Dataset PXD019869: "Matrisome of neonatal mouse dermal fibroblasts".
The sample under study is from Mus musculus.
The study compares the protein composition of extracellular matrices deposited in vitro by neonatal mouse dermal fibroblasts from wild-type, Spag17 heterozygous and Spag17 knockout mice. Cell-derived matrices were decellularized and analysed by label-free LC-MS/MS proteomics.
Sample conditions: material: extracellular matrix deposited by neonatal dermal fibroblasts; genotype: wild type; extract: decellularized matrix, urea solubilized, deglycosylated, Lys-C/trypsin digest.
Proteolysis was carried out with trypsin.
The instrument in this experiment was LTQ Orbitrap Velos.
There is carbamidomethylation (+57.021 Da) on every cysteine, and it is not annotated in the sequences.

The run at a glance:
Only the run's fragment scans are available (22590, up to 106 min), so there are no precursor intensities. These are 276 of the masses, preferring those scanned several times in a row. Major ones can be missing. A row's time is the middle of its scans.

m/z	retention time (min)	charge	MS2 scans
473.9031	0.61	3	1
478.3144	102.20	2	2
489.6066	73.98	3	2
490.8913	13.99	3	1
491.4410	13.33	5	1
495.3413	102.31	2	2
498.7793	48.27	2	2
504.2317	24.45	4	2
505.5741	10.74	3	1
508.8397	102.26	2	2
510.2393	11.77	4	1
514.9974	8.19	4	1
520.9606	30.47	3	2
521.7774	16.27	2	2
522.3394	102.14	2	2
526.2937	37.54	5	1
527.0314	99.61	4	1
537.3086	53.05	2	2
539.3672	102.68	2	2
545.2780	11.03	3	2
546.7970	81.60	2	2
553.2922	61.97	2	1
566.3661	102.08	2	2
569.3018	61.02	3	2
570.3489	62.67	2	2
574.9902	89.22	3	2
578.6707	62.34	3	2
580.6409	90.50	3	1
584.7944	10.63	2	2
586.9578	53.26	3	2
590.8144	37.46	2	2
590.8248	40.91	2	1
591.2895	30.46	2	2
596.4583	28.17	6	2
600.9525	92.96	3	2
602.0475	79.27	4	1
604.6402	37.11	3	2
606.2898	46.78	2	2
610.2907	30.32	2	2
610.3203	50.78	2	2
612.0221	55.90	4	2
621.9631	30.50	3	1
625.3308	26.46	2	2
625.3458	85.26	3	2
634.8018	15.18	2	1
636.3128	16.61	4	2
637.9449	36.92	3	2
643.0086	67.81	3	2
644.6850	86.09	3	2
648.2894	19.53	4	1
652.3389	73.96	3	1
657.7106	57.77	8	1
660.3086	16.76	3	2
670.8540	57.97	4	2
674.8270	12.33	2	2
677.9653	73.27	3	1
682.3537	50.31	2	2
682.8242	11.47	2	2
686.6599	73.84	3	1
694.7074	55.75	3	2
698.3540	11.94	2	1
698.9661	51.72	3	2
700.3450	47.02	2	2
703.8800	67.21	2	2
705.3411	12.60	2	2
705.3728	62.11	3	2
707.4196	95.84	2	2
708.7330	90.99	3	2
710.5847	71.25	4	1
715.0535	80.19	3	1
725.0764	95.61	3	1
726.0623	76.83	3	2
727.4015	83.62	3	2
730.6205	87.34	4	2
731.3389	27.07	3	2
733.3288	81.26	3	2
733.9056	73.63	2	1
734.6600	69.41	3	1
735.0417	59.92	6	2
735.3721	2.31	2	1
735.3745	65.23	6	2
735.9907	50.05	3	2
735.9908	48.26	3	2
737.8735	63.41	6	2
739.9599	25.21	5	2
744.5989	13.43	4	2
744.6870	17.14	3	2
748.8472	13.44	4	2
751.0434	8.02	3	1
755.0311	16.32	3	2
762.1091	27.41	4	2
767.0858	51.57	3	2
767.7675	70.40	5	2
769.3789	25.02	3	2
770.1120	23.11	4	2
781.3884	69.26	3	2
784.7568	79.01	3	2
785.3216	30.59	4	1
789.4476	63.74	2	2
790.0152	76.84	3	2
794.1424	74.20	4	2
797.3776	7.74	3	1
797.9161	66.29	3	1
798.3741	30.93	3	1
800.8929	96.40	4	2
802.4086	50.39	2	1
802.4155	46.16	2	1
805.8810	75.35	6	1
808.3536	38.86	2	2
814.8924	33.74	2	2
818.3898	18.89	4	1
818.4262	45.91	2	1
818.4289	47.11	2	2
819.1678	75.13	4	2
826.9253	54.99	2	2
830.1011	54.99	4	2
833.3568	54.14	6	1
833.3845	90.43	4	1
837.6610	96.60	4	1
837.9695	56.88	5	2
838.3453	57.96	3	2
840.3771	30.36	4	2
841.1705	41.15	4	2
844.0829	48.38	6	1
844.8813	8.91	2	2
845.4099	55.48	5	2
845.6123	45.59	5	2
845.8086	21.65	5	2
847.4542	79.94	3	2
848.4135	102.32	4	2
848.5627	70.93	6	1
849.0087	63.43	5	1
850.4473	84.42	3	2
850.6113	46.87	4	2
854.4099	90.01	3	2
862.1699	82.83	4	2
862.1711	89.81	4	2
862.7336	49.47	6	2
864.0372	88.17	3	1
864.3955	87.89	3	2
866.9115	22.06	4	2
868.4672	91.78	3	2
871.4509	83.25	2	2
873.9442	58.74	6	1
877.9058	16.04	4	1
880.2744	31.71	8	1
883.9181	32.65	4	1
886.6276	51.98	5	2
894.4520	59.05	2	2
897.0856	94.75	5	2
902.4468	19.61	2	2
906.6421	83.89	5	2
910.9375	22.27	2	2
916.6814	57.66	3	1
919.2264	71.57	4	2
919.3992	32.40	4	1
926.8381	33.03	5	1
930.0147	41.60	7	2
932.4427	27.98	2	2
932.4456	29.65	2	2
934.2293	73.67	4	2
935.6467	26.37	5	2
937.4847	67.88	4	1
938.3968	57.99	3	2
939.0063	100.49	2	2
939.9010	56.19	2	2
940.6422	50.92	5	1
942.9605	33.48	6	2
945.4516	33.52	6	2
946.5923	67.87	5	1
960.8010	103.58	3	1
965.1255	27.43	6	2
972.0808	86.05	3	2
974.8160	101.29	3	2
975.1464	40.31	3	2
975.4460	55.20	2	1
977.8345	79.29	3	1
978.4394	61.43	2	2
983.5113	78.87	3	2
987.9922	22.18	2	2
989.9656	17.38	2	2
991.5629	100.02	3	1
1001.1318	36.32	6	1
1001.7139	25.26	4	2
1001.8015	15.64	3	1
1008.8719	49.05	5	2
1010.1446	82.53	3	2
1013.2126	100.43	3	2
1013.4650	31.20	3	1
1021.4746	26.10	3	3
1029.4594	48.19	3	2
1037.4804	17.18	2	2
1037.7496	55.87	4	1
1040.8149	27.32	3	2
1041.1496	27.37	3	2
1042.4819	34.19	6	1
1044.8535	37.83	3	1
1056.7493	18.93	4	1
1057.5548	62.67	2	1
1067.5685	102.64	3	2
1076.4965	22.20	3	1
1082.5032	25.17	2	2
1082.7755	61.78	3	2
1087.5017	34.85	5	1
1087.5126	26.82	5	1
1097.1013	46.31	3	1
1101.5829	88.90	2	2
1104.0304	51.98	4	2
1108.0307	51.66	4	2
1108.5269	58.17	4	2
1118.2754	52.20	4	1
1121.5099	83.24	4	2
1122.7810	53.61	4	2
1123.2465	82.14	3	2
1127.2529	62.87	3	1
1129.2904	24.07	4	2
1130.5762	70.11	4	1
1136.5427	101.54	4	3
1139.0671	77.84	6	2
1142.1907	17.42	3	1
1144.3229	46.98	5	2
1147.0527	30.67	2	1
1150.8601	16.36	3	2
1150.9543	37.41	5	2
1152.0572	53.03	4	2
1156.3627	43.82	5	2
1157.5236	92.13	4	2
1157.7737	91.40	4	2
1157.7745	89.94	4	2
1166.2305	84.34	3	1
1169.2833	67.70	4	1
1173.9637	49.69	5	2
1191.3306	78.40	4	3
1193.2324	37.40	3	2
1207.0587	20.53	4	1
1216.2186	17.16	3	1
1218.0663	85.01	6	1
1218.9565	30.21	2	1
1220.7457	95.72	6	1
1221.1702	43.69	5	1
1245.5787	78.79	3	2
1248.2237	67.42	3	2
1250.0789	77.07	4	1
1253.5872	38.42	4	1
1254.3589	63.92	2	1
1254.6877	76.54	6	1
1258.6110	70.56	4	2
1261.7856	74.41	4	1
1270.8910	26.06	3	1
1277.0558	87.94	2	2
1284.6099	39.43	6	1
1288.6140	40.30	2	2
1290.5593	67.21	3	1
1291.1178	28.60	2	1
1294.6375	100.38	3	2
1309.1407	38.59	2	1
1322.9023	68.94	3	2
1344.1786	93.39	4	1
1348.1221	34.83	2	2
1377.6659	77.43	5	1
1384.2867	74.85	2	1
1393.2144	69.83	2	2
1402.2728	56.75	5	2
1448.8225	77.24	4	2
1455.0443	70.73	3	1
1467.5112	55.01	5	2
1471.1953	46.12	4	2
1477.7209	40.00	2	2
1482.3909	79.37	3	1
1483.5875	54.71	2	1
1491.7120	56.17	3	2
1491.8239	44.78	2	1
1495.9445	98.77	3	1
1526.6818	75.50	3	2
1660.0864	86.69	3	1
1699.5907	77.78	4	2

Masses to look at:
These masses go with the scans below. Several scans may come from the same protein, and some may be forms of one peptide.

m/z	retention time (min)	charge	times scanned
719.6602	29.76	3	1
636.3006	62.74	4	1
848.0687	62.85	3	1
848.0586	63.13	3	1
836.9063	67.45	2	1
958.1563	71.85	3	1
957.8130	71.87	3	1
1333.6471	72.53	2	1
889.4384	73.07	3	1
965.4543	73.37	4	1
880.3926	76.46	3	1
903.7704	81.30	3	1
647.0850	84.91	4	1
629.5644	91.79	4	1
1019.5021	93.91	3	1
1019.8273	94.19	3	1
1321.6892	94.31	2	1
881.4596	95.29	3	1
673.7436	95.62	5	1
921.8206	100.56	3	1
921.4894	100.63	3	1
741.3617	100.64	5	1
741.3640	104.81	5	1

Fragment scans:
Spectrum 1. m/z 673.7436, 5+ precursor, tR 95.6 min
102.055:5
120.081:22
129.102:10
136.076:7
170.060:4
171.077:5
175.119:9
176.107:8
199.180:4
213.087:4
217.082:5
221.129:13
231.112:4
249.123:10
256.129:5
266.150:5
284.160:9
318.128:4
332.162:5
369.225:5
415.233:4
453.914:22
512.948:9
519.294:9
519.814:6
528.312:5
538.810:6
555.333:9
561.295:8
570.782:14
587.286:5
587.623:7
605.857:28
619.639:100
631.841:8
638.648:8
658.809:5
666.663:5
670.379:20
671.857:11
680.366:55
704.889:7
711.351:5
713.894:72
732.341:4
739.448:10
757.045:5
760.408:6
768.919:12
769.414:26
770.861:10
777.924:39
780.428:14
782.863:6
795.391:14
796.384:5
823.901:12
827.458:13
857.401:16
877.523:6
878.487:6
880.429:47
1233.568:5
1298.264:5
Fragment assignments:
* 175.119 = y1
* 369.225 = y3
* 519.814 = y8^2
* 555.333 = y9^2
* 605.857 = y10^2
* 670.379 = y11^2
* 713.894 = y12^2
* 777.924 = y13^2
* 827.458 = y14^2
* 249.123 = b2
* 704.889 = y12-18^2
* 768.919 = y13-18^2
* 769.414 = y13-17^2
* 231.112 = b2-18
* 332.162 = b3-18
* 732.341 = b13-18^2
* 782.863 = b14-18^2
* 221.129 = a2
* 318.128 = int TTD
* 102.055 = imm E
* 120.081 = imm F
Peptide matches: {"FTTDLDSPREFTATEVQSETALLTWRPPR": 0.90}

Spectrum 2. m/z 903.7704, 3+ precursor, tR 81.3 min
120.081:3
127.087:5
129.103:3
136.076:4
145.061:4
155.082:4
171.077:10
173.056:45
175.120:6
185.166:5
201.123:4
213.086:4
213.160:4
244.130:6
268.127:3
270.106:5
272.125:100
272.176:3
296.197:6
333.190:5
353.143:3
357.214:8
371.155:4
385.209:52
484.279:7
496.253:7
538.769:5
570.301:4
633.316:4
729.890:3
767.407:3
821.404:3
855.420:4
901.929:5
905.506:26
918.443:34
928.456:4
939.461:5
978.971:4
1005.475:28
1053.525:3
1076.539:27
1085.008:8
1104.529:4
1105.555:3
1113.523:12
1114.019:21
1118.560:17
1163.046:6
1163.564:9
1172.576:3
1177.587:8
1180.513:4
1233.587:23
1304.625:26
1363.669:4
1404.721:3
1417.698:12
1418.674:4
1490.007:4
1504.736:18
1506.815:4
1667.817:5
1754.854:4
Fragment assignments:
* 175.120 = y1
* 333.190 = y3
* 496.253 = y4
* 633.316 = y5
* 821.404 = y7
* 918.443 = y8
* 1005.475 = y9
* 1118.560 = y10
* 1233.587 = y11
* 1304.625 = y12
* 1417.698 = y13
* 1504.736 = y14
* 1667.817 = y15
* 1754.854 = y16
* 928.456 = y17^2
* 978.971 = y18^2
* 1085.008 = y20^2
* 1113.523 = y21^2
* 1163.046 = y22^2
* 173.056 = b1
* 272.125 = b2
* 385.209 = b3
* 484.279 = b4
* 1104.529 = y21-18^2
* 145.061 = a1
* 244.130 = a2
* 357.214 = a3
* 127.087 = int GP-28
* 155.082 = int GP
* 185.166 = int VI-28
* 201.123 = int SL
* 213.086 = int PD
* 213.160 = int VI
* 270.106 = int GPD
* 371.155 = int GPDT
* 136.076 = imm Y
* 1114.019 = y21^2+i
Peptide matches: {"(carb)-EVIVGPDTTSYSLADLSPSTHYSAR": 0.90}

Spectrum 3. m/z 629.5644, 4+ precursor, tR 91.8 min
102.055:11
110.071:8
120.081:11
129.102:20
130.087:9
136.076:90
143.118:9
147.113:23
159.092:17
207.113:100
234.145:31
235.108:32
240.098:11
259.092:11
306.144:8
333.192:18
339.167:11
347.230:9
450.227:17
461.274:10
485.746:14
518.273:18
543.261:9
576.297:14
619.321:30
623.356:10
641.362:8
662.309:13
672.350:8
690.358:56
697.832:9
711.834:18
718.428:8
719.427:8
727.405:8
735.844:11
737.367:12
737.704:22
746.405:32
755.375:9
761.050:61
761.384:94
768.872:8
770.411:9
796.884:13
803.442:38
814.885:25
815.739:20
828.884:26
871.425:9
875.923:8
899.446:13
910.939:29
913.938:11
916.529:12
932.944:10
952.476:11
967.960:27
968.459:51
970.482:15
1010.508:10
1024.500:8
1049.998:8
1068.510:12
Fragment assignments:
* 147.113 = y1
* 234.145 = y2
* 347.230 = y3
* 461.274 = y4
* 576.297 = y5
* 746.405 = y7
* 737.367 = y19^3
* 761.050 = y20^3
* 235.108 = b2
* 306.144 = b3
* 662.309 = b12^2
* 735.844 = b13^2
* 828.884 = b14^2
* 913.938 = b16^2
* 970.482 = b17^2
* 129.102 = y1-18
* 130.087 = y1-17
* 207.113 = a2
* 259.092 = int EE
* 102.055 = imm E
* 120.081 = imm F
* 136.076 = imm Y
* 159.092 = imm W
* 737.704 = y19^3+i
* 761.384 = y20^3+i
Peptide matches: {"AYAAGFGDRREEFWLGLDNLSK": 0.99}

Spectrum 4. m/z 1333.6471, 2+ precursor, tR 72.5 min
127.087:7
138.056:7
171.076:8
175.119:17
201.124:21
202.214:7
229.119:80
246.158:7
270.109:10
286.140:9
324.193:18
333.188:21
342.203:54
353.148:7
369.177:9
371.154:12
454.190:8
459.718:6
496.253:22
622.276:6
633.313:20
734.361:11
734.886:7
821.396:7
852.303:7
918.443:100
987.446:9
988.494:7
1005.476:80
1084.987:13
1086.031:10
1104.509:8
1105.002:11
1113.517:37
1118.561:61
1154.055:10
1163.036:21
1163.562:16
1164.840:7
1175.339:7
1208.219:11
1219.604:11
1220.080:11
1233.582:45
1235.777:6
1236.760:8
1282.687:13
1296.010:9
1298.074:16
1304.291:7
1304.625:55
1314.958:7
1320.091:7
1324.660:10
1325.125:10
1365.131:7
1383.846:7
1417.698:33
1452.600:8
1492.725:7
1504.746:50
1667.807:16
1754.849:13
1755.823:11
Against scan 2, the neutral mass is about 43.01 Da lighter. Shared peaks include that scan's y10, y11, y12, y13, y14, y15, y16 and y21^2. Moved by the same mass: scan 2's b2 to 229.119, b3 to 342.203.
Fragment assignments:
* 175.119 = y1
* 246.158 = y2
* 333.188 = y3
* 496.253 = y4
* 633.313 = y5
* 734.361 = y6
* 821.396 = y7
* 918.443 = y8
* 1005.476 = y9
* 1118.561 = y10
* 1233.582 = y11
* 1304.625 = y12
* 1417.698 = y13
* 1504.746 = y14
* 1667.807 = y15
* 1754.849 = y16
* 1113.517 = y21^2
* 1219.604 = y23^2
* 229.119 = b2
* 342.203 = b3
* 1086.031 = b21^2
* 1104.509 = y21-18^2
* 1105.002 = y21-17^2
* 1154.055 = y22-18^2
* 324.193 = b3-18
* 201.124 = a2
* 1324.660 = parent-18^2
* 1325.125 = parent-17^2
* 270.109 = int GPD
* 286.140 = int PST
* 369.177 = int VGPD
* 371.154 = int GPDT
Peptide matches: {"EVIVGPDTTSYSLADLSPSTHYSAR": 0.99}

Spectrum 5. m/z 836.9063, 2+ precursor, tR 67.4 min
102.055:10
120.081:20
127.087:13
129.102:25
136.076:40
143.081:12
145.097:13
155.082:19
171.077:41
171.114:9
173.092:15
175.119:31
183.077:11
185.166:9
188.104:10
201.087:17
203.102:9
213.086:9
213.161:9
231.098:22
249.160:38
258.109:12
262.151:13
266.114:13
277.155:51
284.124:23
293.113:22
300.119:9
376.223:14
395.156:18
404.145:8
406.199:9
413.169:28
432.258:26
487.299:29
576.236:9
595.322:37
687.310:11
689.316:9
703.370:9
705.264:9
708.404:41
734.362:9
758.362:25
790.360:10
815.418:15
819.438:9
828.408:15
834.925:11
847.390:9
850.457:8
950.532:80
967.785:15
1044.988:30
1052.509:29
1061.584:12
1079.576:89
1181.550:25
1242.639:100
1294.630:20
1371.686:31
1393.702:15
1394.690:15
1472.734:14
Fragment assignments:
* 175.119 = y1
* 262.151 = y2
* 432.258 = y4
* 595.322 = y5
* 708.404 = y6
* 950.532 = y8
* 1079.576 = y9
* 1242.639 = y10
* 1371.686 = y11
* 1472.734 = y12
* 201.087 = b2
* 819.438 = y7-18
* 183.077 = b2-18
* 284.124 = b3-18
* 413.169 = b4-18
* 576.236 = b5-18
* 102.055 = a1
* 173.092 = a2
* 171.114 = int GI
* 203.102 = int TE-28
* 213.086 = int TE-18
* 231.098 = int TE
* 249.160 = int LY-28
* 277.155 = int LY
* 293.113 = int EY
* 406.199 = int YEI
* 136.076 = imm Y
Peptide matches: {"EATEYEIELYGISR": 0.99}

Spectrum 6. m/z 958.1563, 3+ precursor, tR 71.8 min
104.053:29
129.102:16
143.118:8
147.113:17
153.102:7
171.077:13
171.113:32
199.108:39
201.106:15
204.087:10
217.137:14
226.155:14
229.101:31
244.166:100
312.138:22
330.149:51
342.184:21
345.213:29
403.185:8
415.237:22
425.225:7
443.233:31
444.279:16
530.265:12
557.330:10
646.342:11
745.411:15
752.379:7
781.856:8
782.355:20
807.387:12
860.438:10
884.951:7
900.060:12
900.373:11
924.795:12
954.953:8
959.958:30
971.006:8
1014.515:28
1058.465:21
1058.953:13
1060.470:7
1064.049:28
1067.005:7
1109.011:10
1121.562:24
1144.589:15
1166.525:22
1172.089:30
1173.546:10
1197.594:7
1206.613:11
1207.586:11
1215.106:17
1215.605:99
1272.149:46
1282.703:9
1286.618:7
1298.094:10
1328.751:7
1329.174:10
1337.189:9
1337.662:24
Fragment assignments:
* 147.113 = y1
* 244.166 = y2
* 345.213 = y3
* 444.279 = y4
* 646.342 = y6
* 745.411 = y7
* 860.438 = y8
* 1144.589 = y11
* 884.951 = y16^2
* 971.006 = y18^2
* 1014.515 = y19^2
* 1064.049 = y20^2
* 1121.562 = y21^2
* 1172.089 = y22^2
* 1215.605 = y23^2
* 1272.149 = y24^2
* 1337.662 = y25^2
* 199.108 = b2
* 330.149 = b3
* 443.233 = b4
* 530.265 = b5
* 129.102 = y1-18
* 226.155 = y2-18
* 312.138 = b3-18
* 425.225 = b4-18
* 171.113 = a2
* 415.237 = a4
* 201.106 = int PM-28
* 229.101 = int PM
* 342.184 = int PML
* 403.185 = int STDV
* 104.053 = imm M
Peptide matches: {"TPMLSTDVSTAREPEIGNLN(deam)VSDVTPK": 0.85}

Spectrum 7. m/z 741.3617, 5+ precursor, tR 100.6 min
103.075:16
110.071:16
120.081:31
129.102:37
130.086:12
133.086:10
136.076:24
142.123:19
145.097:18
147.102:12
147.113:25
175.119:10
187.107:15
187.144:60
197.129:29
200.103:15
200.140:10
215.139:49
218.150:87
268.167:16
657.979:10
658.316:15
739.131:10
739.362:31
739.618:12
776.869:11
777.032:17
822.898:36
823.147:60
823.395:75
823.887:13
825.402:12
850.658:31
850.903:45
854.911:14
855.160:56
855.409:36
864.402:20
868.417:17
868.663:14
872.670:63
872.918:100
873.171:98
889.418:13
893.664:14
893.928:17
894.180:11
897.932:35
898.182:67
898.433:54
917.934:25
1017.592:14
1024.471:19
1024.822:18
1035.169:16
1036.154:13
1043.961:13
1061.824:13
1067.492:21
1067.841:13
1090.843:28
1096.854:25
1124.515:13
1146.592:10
Fragment assignments:
* 147.113 = y1
* 218.150 = y2
* 889.418 = y16^2
* 917.934 = y17^2
* 657.979 = y18^3
* 1035.169 = y27^3
* 1096.854 = y29^3
* 215.139 = b2
* 129.102 = y1-18
* 130.086 = y1-17
* 200.140 = y2-18
* 197.129 = b2-18
* 268.167 = b3-18
* 187.144 = a2
* 110.071 = imm H
* 120.081 = imm F
* 136.076 = imm Y
* 658.316 = y18^3+i
Peptide matches: {"ITAQGQYELRVDLQDHGESAYAVYDRFSVGDAK picked at isotope +1": 0.75, "ITAQGQYELRVDLQ(deam)DHGESAYAVYDRFSVGDAK": 0.05, "ITAQGQ(deam)YELRVDLQDHGESAYAVYDRFSVGDAK": 0.05, "ITAQ(deam)GQYELRVDLQDHGESAYAVYDRFSVGDAK": 0.05}

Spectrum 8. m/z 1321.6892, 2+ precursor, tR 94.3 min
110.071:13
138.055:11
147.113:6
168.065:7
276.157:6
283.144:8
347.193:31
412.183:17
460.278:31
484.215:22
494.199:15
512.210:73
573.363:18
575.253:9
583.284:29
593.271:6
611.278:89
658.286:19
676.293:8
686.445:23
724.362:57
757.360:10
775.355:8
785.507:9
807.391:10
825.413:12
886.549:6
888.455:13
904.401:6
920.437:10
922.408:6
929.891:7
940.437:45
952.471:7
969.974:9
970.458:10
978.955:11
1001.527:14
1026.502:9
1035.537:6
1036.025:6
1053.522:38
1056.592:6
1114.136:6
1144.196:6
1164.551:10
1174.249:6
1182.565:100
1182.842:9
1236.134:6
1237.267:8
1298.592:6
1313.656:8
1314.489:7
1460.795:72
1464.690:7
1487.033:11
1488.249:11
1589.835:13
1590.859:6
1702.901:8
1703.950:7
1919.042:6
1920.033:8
Fragment assignments:
* 147.113 = y1
* 276.157 = y2
* 347.193 = y3
* 460.278 = y4
* 573.363 = y5
* 686.445 = y6
* 785.507 = y7
* 886.549 = y8
* 1460.795 = y13
* 1589.835 = y14
* 1702.901 = y15
* 512.210 = b5
* 611.278 = b6
* 724.362 = b7
* 825.413 = b8
* 940.437 = b9
* 1053.522 = b10
* 1182.565 = b11
* 1464.690 = b14
* 978.955 = b18^2
* 494.199 = b5-18
* 593.271 = b6-18
* 807.391 = b8-18
* 922.408 = b9-18
* 1164.551 = b11-18
* 920.437 = b17-18^2
* 969.974 = b18-18^2
* 970.458 = b18-17^2
* 1026.502 = b19-18^2
* 484.215 = a5
* 583.284 = a6
* 412.183 = int EPGQ
* 676.293 = int PGQEYT
* 110.071 = imm H
Peptide matches: {"DATSHVLTDLEPGQEYTVLLIAEK": 0.99}

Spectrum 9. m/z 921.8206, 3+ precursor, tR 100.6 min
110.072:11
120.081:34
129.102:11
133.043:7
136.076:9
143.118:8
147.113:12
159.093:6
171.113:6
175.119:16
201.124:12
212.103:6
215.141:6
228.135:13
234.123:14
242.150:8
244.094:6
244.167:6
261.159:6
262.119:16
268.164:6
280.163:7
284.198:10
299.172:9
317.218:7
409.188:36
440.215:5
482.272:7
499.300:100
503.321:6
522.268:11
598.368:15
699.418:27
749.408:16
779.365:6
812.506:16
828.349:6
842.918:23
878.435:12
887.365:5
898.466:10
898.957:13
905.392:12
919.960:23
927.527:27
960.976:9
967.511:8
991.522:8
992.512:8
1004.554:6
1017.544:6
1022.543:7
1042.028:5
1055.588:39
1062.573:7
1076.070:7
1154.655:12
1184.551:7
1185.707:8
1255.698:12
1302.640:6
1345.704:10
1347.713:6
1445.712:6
Fragment assignments:
* 175.119 = y1
* 499.300 = y5
* 598.368 = y6
* 699.418 = y7
* 812.506 = y8
* 927.527 = y9
* 1055.588 = y10
* 1154.655 = y11
* 1255.698 = y12
* 262.119 = b2
* 409.188 = b3
* 522.268 = b4
* 749.408 = b6
* 991.522 = b8
* 1062.573 = b9
* 482.272 = y5-17
* 234.123 = a2
* 143.118 = int GL-28
* 171.113 = int GL
* 201.124 = int TV
* 212.103 = int PGG
* 215.141 = int LT
* 228.135 = int QV
* 242.150 = int IQ
* 244.094 = int QN(deam)
* 261.159 = int FI
* 120.081 = imm F
Peptide matches: {"NFFIQVLEADTTQTVQN(deam)LTVPGGLR picked at isotope +1": 0.90}

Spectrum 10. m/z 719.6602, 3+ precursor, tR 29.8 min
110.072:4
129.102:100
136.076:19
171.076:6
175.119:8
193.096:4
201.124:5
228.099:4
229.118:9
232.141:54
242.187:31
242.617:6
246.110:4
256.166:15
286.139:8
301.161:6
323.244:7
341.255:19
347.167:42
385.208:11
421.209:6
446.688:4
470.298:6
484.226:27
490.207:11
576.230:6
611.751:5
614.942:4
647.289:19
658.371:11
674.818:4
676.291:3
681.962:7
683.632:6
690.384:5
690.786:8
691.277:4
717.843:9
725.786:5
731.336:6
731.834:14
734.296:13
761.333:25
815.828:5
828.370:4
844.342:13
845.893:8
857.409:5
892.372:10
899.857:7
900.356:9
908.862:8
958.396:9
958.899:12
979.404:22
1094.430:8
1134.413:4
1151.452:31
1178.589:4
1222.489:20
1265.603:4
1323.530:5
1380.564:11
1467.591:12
Fragment assignments:
* 175.119 = y1
* 232.141 = y2
* 347.167 = y3
* 484.226 = y4
* 242.617 = y4^2
* 647.289 = y5
* 761.333 = y6
* 892.372 = y7
* 446.688 = y7^2
* 979.404 = y8
* 490.207 = y8^2
* 1094.430 = y9
* 1151.452 = y10
* 576.230 = y10^2
* 1222.489 = y11
* 611.751 = y11^2
* 1323.530 = y12
* 1380.564 = y13
* 690.786 = y13^2
* 1467.591 = y14
* 734.296 = y14^2
* 815.828 = y15^2
* 844.342 = y16^2
* 908.862 = y17^2
* 958.396 = y18^2
* 681.962 = y19^3
* 242.187 = b2
* 341.255 = b3
* 470.298 = b4
* 690.384 = b6
* 1265.603 = b13
* 725.786 = y14-17^2
* 899.857 = y17-18^2
* 900.356 = y17-17^2
* 323.244 = b3-18
* 828.370 = b16-18^2
* 201.124 = int VE-28
* 228.099 = int SGT-18
* 229.118 = int VE
* 246.110 = int SGT
* 286.139 = int VEG
* 110.072 = imm H
* 136.076 = imm Y
* 958.899 = y18^2+i
Peptide matches: {"LKVEGYSGTAGDSMNYHN(deam)GR": 0.99}

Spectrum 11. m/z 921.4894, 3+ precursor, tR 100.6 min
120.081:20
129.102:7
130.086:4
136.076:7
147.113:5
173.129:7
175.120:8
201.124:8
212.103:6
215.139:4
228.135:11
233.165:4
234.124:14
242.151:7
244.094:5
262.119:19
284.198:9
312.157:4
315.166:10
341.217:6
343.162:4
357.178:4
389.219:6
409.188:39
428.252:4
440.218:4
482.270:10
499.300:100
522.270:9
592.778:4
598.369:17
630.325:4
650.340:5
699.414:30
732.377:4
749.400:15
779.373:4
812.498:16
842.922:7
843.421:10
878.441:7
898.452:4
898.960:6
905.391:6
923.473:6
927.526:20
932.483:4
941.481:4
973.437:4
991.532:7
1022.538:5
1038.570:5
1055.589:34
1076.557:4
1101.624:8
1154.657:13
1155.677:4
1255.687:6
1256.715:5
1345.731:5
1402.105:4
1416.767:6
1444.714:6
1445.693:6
Fragment assignments:
* 175.120 = y1
* 499.300 = y5
* 598.369 = y6
* 699.414 = y7
* 812.498 = y8
* 927.526 = y9
* 1055.589 = y10
* 1154.657 = y11
* 262.119 = b2
* 409.188 = b3
* 522.270 = b4
* 749.400 = b6
* 991.532 = b8
* 482.270 = y5-17
* 1038.570 = y10-17
* 732.377 = b6-17
* 234.124 = a2
* 173.129 = int TV-28
* 201.124 = int TV
* 212.103 = int PGG
* 215.139 = int LT
* 228.135 = int QV
* 242.151 = int IQ
* 244.094 = int QN(deam)
* 341.217 = int IQV
* 343.162 = int VQN(deam)
* 357.178 = int QN(deam)L
* 389.219 = int FIQ
* 120.081 = imm F
Peptide matches: {"NFFIQVLEADTTQTVQN(deam)LTVPGGLR": 0.98}

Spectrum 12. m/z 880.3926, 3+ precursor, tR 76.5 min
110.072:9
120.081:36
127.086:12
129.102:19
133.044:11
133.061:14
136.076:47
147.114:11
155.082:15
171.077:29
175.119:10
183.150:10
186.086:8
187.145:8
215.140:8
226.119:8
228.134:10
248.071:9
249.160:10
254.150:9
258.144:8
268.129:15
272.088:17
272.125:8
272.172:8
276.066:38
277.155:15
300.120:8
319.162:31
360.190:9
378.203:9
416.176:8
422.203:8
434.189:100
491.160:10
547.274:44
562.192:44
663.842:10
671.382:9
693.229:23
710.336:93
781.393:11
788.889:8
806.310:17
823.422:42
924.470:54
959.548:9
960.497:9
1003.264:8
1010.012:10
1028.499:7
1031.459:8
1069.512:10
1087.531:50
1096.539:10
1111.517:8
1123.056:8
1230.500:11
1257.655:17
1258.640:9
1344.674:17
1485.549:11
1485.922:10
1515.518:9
Fragment assignments:
* 147.114 = y1
* 319.162 = y3
* 434.189 = y4
* 547.274 = y5
* 710.336 = y6
* 823.422 = y7
* 924.470 = y8
* 1087.531 = y9
* 1257.655 = y11
* 1344.674 = y12
* 276.066 = b2
* 491.160 = b4
* 562.192 = b5
* 693.229 = b6
* 806.310 = b7
* 129.102 = y1-18
* 416.176 = y4-18
* 1069.512 = y9-18
* 663.842 = y12-18^2
* 248.071 = a2
* 187.145 = int TI-28
* 215.140 = int TI
* 228.134 = int LN
* 249.160 = int LY-28
* 258.144 = int SGL
* 277.155 = int LY
* 360.190 = int LYT-18
* 378.203 = int LYT
* 133.044 = imm C(cam)
* 136.076 = imm Y
Peptide matches: {"DCSQAMLNGDTTSGLYTIYIN(deam)GDK picked at isotope +1": 0.60, "DCSQAMLN(deam)GDTTSGLYTIYIN(deam)GDK": 0.30}

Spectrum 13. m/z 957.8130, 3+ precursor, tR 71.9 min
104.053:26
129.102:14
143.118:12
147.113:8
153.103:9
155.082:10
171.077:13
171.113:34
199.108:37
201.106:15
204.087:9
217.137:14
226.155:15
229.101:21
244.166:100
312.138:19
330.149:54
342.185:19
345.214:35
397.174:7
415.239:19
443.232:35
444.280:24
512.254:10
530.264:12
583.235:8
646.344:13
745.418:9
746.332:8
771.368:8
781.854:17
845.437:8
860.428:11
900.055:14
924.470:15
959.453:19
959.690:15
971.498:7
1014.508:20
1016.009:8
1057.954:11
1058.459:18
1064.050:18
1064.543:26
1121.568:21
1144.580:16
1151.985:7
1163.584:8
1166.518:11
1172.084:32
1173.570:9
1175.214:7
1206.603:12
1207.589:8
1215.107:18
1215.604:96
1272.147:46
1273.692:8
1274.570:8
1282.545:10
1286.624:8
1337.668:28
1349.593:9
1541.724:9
Against scan 6, the neutral mass is about 1.03 Da lighter. Shared peaks include scan 6's b4, b5, y1, y2, y3, y4, y6 and y7. Shifted by that mass, divided by the ion's charge: that scan's y23^2 to 1215.107.
Fragment assignments:
* 147.113 = y1
* 244.166 = y2
* 345.214 = y3
* 444.280 = y4
* 646.344 = y6
* 745.418 = y7
* 1215.107 = y23^2
* 199.108 = b2
* 330.149 = b3
* 443.232 = b4
* 530.264 = b5
* 746.332 = b7
* 129.102 = y1-18
* 226.155 = y2-18
* 1206.603 = y23-17^2
* 312.138 = b3-18
* 512.254 = b5-18
* 171.113 = a2
* 415.239 = a4
* 342.185 = int PML
* 104.053 = imm M
Peptide matches: {"TPMLSTDVSTAREPEIGNLNVSDVTPK": 0.90}

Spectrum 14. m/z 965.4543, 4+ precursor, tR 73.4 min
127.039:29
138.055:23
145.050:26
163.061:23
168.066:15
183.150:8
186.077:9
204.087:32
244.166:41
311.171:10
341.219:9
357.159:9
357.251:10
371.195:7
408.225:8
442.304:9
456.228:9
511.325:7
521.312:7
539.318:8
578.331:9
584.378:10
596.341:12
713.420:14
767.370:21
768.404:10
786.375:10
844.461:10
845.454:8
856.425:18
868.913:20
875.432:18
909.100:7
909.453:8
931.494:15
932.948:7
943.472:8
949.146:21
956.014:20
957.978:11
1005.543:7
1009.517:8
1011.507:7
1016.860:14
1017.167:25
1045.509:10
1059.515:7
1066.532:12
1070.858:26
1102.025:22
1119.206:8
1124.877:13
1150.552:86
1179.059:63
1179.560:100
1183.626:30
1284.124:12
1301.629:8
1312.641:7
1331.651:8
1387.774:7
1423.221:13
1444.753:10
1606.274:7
Fragment assignments:
* 244.166 = y2
* 357.251 = y3
* 584.378 = y5
* 713.420 = y6
* 844.461 = y7
* 931.494 = y8
* 856.425 = b14^2
* 138.055 = ox HexNAc fragment
* 168.066 = ox HexNAc-2H2O
* 186.077 = ox HexNAc-H2O
* 204.087 = ox HexNAc
* 949.146 = Y1^3
* 1070.858 = Y3^3
* 1124.877 = Y4^3
* 1423.221 = Y1^2
* 341.219 = int VQL
Peptide matches: {"FDRYRLNYSLPTGQSMEVQLPK carrying about 1216 Da of N-glycan of unsettled composition": 0.90}

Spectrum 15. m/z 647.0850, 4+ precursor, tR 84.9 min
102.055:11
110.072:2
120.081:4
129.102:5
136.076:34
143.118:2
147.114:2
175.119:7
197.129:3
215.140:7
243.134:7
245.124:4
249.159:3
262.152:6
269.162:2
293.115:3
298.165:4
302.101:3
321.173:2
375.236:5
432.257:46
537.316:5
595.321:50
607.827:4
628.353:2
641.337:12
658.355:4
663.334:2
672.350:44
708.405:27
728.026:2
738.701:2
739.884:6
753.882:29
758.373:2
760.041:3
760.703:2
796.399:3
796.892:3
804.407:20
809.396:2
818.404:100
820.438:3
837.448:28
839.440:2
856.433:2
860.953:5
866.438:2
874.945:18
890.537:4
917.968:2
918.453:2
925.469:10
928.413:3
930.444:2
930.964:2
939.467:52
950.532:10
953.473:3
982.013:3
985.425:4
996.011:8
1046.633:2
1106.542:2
Compared with scan 5, the neutral mass is about 912.51 Da heavier. The peaks in common include that scan's y1, y2, y4, y5, y6 and y8.
Fragment assignments:
* 175.119 = y1
* 262.152 = y2
* 375.236 = y3
* 432.257 = y4
* 595.321 = y5
* 298.165 = y5^2
* 708.405 = y6
* 837.448 = y7
* 950.532 = y8
* 607.827 = b11^2
* 672.350 = b12^2
* 753.882 = b13^2
* 818.404 = b14^2
* 874.945 = b15^2
* 939.467 = b16^2
* 996.011 = b17^2
* 804.407 = b21^3
* 245.124 = y2-17
* 809.396 = b14-18^2
* 866.438 = b15-17^2
* 197.129 = int IT-18
* 215.140 = int IT
* 243.134 = int EI
* 293.115 = int EY
* 102.055 = imm E
* 136.076 = imm Y
Peptide matches: {"TRDITGLREATEYEIELYGISR": 0.99}

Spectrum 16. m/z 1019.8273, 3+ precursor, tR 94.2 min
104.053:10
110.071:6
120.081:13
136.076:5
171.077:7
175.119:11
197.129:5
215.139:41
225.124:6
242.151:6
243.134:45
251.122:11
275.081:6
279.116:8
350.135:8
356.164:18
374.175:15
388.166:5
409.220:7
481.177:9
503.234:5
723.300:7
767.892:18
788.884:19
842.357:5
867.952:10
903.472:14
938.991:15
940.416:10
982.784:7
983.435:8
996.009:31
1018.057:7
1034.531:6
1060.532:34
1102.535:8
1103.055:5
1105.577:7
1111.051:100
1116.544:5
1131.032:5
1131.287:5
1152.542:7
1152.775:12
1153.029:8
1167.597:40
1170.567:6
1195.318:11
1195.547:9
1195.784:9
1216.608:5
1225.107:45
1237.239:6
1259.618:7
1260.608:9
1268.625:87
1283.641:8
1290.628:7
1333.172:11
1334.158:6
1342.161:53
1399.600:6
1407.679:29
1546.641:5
Fragment assignments:
* 175.119 = y1
* 409.220 = y3
* 1034.531 = y9
* 767.892 = y13^2
* 867.952 = y15^2
* 903.472 = y16^2
* 938.991 = y17^2
* 996.009 = y18^2
* 1060.532 = y19^2
* 1167.597 = y21^2
* 1225.107 = y22^2
* 1268.625 = y23^2
* 1342.161 = y24^2
* 1407.679 = y25^2
* 243.134 = b2
* 374.175 = b3
* 723.300 = b6
* 1216.608 = y22-17^2
* 1259.618 = y23-18^2
* 225.124 = b2-18
* 356.164 = b3-18
* 503.234 = b4-18
* 215.139 = a2
* 251.122 = int MF-28
* 279.116 = int MF
* 350.135 = int FSD
* 481.177 = int MFSD
* 104.053 = imm M
* 120.081 = imm F
Peptide matches: {"EIMFSDITENAATVSWRAPTAQVESFR picked at isotope +1": 0.99}

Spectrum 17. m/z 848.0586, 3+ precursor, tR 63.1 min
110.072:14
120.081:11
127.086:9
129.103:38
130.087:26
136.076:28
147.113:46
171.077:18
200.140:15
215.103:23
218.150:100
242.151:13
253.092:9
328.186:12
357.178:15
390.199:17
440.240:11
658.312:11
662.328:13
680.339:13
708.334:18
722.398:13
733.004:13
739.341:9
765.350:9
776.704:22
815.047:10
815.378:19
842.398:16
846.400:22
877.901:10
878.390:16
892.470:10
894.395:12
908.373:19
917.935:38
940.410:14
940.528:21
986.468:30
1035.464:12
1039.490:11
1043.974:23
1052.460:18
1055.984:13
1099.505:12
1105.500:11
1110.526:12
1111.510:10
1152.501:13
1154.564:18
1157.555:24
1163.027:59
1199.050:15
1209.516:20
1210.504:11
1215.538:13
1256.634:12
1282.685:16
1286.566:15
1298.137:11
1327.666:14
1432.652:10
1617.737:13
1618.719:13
Fragment assignments:
* 147.113 = y1
* 218.150 = y2
* 390.199 = y4
* 440.240 = y8^2
* 1157.555 = y10
* 1256.634 = y11
* 1327.666 = y12
* 917.935 = y17^2
* 986.468 = y18^2
* 1043.974 = y19^2
* 776.704 = y21^3
* 815.047 = y22^3
* 215.103 = b2
* 328.186 = b3
* 708.334 = b6
* 765.350 = b7
* 894.395 = b8
* 1052.460 = b10
* 1215.538 = b11
* 1286.566 = b12
* 1105.500 = b20^2
* 1163.027 = b21^2
* 129.103 = y1-18
* 130.087 = y1-17
* 200.140 = y2-18
* 1035.464 = y19-17^2
* 1099.505 = y20-17^2
* 680.339 = a6
* 842.398 = parent-17^3
* 242.151 = int LQ
* 253.092 = int DH
* 357.178 = int DLQ
* 110.072 = imm H
* 120.081 = imm F
* 136.076 = imm Y
* 815.378 = y22^3+i
Peptide matches: {"VDLQDHGESAYAVYDRFSVGDAK": 0.90}

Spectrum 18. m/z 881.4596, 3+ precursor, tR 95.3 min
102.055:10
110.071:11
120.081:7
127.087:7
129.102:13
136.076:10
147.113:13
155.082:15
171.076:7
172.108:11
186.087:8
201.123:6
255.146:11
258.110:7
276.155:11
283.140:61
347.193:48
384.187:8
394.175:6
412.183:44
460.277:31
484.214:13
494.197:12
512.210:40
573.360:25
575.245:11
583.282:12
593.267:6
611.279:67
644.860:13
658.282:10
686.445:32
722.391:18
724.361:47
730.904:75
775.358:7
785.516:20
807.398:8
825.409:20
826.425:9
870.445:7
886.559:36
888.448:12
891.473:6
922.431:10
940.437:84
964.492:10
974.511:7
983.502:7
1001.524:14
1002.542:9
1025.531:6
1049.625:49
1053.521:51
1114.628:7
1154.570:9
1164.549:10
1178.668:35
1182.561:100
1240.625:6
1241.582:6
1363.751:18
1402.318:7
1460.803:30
The same neutral mass as scan 8, in a different charge state. Shared peaks include scan 8's y2, y3, y4, y5, y6, y7, y8 and y13.
Fragment assignments:
* 147.113 = y1
* 276.155 = y2
* 347.193 = y3
* 460.277 = y4
* 573.360 = y5
* 686.445 = y6
* 785.516 = y7
* 886.559 = y8
* 1049.625 = y9
* 1178.668 = y10
* 1363.751 = y12
* 1460.803 = y13
* 730.904 = y13^2
* 512.210 = b5
* 611.279 = b6
* 724.361 = b7
* 825.409 = b8
* 940.437 = b9
* 1053.521 = b10
* 1182.561 = b11
* 129.102 = y1-18
* 644.860 = y11-18^2
* 722.391 = y13-17^2
* 494.197 = b5-18
* 593.267 = b6-18
* 807.398 = b8-18
* 922.431 = b9-18
* 1164.549 = b11-18
* 484.214 = a5
* 583.282 = a6
* 1025.531 = a10
* 1154.570 = a11
* 127.087 = int PG-28
* 155.082 = int PG
* 186.087 = int GQ
* 201.123 = int TV
* 258.110 = int QE
* 283.140 = int PGQ
* 412.183 = int EPGQ
* 575.245 = int PGQEY
* 102.055 = imm E
* 110.071 = imm H
* 136.076 = imm Y
Peptide matches: {"DATSHVLTDLEPGQEYTVLLIAEK": 0.99}

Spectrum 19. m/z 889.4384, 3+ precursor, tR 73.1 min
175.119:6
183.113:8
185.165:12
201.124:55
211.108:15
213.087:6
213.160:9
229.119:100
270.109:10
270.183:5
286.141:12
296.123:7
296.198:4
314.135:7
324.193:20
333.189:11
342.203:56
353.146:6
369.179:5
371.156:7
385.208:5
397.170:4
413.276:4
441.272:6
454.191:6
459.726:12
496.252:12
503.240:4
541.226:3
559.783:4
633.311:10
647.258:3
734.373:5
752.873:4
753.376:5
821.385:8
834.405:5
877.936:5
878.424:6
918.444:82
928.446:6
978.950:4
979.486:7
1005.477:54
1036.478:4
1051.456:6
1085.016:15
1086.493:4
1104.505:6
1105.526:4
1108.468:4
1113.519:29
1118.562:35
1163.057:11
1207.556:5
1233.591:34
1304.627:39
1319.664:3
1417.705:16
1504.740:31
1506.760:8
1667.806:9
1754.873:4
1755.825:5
Same neutral mass as scan 4, in a different charge state. Shared peaks include that scan's y9, y10, y11, y12, y13, y14, y15 and y21^2.
Fragment assignments:
* 175.119 = y1
* 333.189 = y3
* 496.252 = y4
* 633.311 = y5
* 821.385 = y7
* 918.444 = y8
* 459.726 = y8^2
* 1005.477 = y9
* 503.240 = y9^2
* 1118.562 = y10
* 559.783 = y10^2
* 1233.591 = y11
* 1304.627 = y12
* 1417.705 = y13
* 1504.740 = y14
* 752.873 = y14^2
* 1667.806 = y15
* 834.405 = y15^2
* 928.446 = y17^2
* 1036.478 = y19^2
* 1085.016 = y20^2
* 1113.519 = y21^2
* 1163.057 = y22^2
* 229.119 = b2
* 342.203 = b3
* 441.272 = b4
* 211.108 = b2-18
* 324.193 = b3-18
* 201.124 = a2
* 413.276 = a4
* 185.165 = int VI-28
* 213.087 = int PD
* 213.160 = int VI
* 270.109 = int GPD
* 270.183 = int IVG
* 286.141 = int PST
* 296.123 = int PDT-18
* 314.135 = int PDT
* 369.179 = int VGPD
* 371.156 = int GPDT
* 385.208 = int LSPS
* 753.376 = y14^2+i
Peptide matches: {"EVIVGPDTTSYSLADLSPSTHYSAR": 0.99}

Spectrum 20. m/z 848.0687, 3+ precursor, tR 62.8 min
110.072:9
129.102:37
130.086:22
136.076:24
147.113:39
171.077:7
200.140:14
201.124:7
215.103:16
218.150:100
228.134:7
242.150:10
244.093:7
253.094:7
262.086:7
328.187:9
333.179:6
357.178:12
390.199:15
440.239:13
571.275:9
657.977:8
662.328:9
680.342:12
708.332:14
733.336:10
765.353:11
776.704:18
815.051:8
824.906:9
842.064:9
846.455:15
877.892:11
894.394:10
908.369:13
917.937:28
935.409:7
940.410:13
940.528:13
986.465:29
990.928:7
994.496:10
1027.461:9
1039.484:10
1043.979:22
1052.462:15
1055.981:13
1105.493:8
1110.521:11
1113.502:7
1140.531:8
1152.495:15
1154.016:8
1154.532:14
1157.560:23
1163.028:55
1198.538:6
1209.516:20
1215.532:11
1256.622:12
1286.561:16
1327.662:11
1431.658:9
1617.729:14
The same precursor as scan 17 and at about the same time. The peaks in common include scan 17's y8^2, y10, y11, y12, y17^2, y18^2, y19^2 and y21^3.
Fragment assignments:
* 147.113 = y1
* 218.150 = y2
* 333.179 = y3
* 390.199 = y4
* 440.239 = y8^2
* 994.496 = y9
* 1157.560 = y10
* 1256.622 = y11
* 1327.662 = y12
* 824.906 = y15^2
* 917.937 = y17^2
* 986.465 = y18^2
* 1043.979 = y19^2
* 776.704 = y21^3
* 215.103 = b2
* 328.187 = b3
* 571.275 = b5
* 708.332 = b6
* 765.353 = b7
* 894.394 = b8
* 1052.462 = b10
* 1215.532 = b11
* 1286.561 = b12
* 1027.461 = b18^2
* 1163.028 = b21^2
* 1198.538 = b22^2
* 129.102 = y1-18
* 130.086 = y1-17
* 200.140 = y2-18
* 201.124 = y2-17
* 1140.531 = y10-17
* 1154.016 = b21-18^2
* 680.342 = a6
* 842.064 = parent-18^3
* 242.150 = int LQ
* 244.093 = int QD
* 253.094 = int DH
* 357.178 = int DLQ
* 110.072 = imm H
* 136.076 = imm Y
Peptide matches: {"VDLQDHGESAYAVYDRFSVGDAK": 0.99}

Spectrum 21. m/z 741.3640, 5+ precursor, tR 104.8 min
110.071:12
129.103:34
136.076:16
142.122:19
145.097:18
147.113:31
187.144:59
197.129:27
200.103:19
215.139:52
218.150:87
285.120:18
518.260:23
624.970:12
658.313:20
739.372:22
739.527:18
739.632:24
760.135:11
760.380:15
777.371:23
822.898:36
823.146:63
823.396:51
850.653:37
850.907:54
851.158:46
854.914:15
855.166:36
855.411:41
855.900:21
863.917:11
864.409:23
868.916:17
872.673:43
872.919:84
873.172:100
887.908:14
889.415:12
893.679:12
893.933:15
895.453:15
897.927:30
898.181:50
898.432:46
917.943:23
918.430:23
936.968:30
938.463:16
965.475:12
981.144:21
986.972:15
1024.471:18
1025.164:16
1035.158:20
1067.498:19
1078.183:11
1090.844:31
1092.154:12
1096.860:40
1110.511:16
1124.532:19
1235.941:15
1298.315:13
Fragment assignments:
* 147.113 = y1
* 218.150 = y2
* 889.415 = y16^2
* 917.943 = y17^2
* 1035.158 = y27^3
* 1096.860 = y29^3
* 215.139 = b2
* 129.103 = y1-18
* 197.129 = b2-18
* 187.144 = a2
* 110.071 = imm H
* 136.076 = imm Y
Peptide matches: {"ITAQGQYELRVDLQDHGESAYAVYDRFSVGDAK picked at isotope +1": 0.55}

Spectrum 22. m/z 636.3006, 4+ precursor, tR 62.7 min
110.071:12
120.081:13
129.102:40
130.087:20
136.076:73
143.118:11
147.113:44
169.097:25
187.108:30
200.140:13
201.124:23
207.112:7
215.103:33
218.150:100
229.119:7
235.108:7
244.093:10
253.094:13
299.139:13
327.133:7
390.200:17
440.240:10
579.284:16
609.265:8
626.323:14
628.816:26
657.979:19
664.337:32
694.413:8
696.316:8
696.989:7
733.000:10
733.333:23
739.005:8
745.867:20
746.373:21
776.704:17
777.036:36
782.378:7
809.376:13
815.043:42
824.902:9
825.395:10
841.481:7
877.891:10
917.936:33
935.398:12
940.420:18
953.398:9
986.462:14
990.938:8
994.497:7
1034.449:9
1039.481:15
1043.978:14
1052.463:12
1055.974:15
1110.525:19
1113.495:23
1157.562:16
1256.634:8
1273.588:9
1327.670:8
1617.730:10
The same neutral mass as scan 20, at another charge and at about the same time. Recurring here: that scan's y10, y11, y12, y15^2, y17^2, y18^2, y19^2 and y21^3.
Fragment assignments:
* 147.113 = y1
* 218.150 = y2
* 390.200 = y4
* 440.240 = y8^2
* 994.497 = y9
* 1157.562 = y10
* 579.284 = y10^2
* 1256.634 = y11
* 628.816 = y11^2
* 1327.670 = y12
* 664.337 = y12^2
* 745.867 = y13^2
* 824.902 = y15^2
* 917.936 = y17^2
* 986.462 = y18^2
* 657.979 = y18^3
* 1043.978 = y19^2
* 696.316 = y19^3
* 739.005 = y20^3
* 776.704 = y21^3
* 815.043 = y22^3
* 215.103 = b2
* 1052.463 = b10
* 129.102 = y1-18
* 130.087 = y1-17
* 200.140 = y2-18
* 201.124 = y2-17
* 1034.449 = b10-18
* 187.108 = a2
* 207.112 = int AY-28
* 229.119 = int DL
* 235.108 = int AY
* 244.093 = int QD
* 253.094 = int DH
* 110.071 = imm H
* 120.081 = imm F
* 136.076 = imm Y
* 746.373 = y13^2+i
* 777.036 = y21^3+i
Peptide matches: {"VDLQDHGESAYAVYDRFSVGDAK": 0.99}

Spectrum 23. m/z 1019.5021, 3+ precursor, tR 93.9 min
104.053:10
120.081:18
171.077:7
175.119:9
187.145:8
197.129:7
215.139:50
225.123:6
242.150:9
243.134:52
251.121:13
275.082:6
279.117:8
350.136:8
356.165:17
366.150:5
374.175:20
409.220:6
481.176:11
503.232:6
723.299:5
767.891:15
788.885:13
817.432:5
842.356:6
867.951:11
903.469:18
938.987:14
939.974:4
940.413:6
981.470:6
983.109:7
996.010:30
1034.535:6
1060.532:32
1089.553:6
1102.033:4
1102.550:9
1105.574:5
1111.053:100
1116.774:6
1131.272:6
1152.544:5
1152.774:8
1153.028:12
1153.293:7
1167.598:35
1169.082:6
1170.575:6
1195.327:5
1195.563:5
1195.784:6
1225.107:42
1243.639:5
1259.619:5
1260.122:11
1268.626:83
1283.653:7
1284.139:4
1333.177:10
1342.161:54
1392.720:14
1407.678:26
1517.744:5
Fragment assignments:
* 175.119 = y1
* 409.220 = y3
* 1034.535 = y9
* 1105.574 = y10
* 767.891 = y13^2
* 817.432 = y14^2
* 867.951 = y15^2
* 903.469 = y16^2
* 938.987 = y17^2
* 996.010 = y18^2
* 1060.532 = y19^2
* 1167.598 = y21^2
* 1225.107 = y22^2
* 1268.626 = y23^2
* 1342.161 = y24^2
* 1407.678 = y25^2
* 243.134 = b2
* 374.175 = b3
* 723.299 = b6
* 1260.122 = b23^2
* 1517.744 = y13-17
* 1102.550 = y20-17^2
* 1259.619 = y23-18^2
* 225.123 = b2-18
* 356.165 = b3-18
* 503.232 = b4-18
* 1102.033 = b20-18^2
* 215.139 = a2
* 251.121 = int MF-28
* 279.117 = int MF
* 350.136 = int FSD
* 366.150 = int MFS
* 481.176 = int MFSD
* 104.053 = imm M
* 120.081 = imm F
Peptide matches: {"EIMFSDITENAATVSWRAPTAQVESFR": 0.99}

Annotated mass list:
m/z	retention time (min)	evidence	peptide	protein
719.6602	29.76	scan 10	LKVEGYSGTAGDSMNYHN(deam)GR	Tnc
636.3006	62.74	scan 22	VDLQDHGESAYAVYDRFSVGDAK	Tnc
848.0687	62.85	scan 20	VDLQDHGESAYAVYDRFSVGDAK	Tnc
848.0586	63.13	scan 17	VDLQDHGESAYAVYDRFSVGDAK	Tnc
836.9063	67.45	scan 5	EATEYEIELYGISR	Tnc
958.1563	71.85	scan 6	TPMLSTDVSTAREPEIGNLN(deam)VSDVTPK	Tnc
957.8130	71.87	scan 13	TPMLSTDVSTAREPEIGNLNVSDVTPK	Tnc
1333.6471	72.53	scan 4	EVIVGPDTTSYSLADLSPSTHYSAR	Tnc
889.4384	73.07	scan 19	EVIVGPDTTSYSLADLSPSTHYSAR	Tnc
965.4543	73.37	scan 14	FDRYRLNYSLPTGQSMEVQLPK with an N-glycan of about 1216 Da, composition not settled	Tnc
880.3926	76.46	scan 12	DCSQAMLNGDTTSGLYTIYIN(deam)GDK picked at isotope +1 (uncertain)	Tnc
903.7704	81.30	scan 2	(carb)-EVIVGPDTTSYSLADLSPSTHYSAR	Tnc
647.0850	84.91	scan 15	TRDITGLREATEYEIELYGISR	Tnc
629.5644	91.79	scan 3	AYAAGFGDRREEFWLGLDNLSK	Tnc
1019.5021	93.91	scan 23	EIMFSDITENAATVSWRAPTAQVESFR	Tnc
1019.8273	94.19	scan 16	EIMFSDITENAATVSWRAPTAQVESFR picked at isotope +1	Tnc
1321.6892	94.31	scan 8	DATSHVLTDLEPGQEYTVLLIAEK	Tnc
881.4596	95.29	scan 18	DATSHVLTDLEPGQEYTVLLIAEK	Tnc
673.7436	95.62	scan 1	FTTDLDSPREFTATEVQSETALLTWRPPR	Tnc
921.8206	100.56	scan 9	NFFIQVLEADTTQTVQN(deam)LTVPGGLR picked at isotope +1	Tnc
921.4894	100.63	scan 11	NFFIQVLEADTTQTVQN(deam)LTVPGGLR	Tnc
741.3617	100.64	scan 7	ITAQGQYELRVDLQDHGESAYAVYDRFSVGDAK picked at isotope +1 (uncertain)	Tnc
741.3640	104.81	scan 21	ITAQGQYELRVDLQDHGESAYAVYDRFSVGDAK picked at isotope +1 (uncertain)	Tnc, if the peptide is right

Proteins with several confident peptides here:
- Scans 1, 2, 3, 4, 5, 6, 7, 8, 9, 10, 11, 12, 13, 14, 15, 16, 17, 18, 19, 20, 22 and 23: 14 peptides of Tenascin (Tnc, Q80YX1). These scans cover residues 1012-1057, 1194-1218, 1335-1361, 1583-1604, 1624-1650, 1792-1820, 1839-1863, 1892-1915, 1951-2005 and 2010-2029 of its 2110 residues. Scan 21 may belong here too.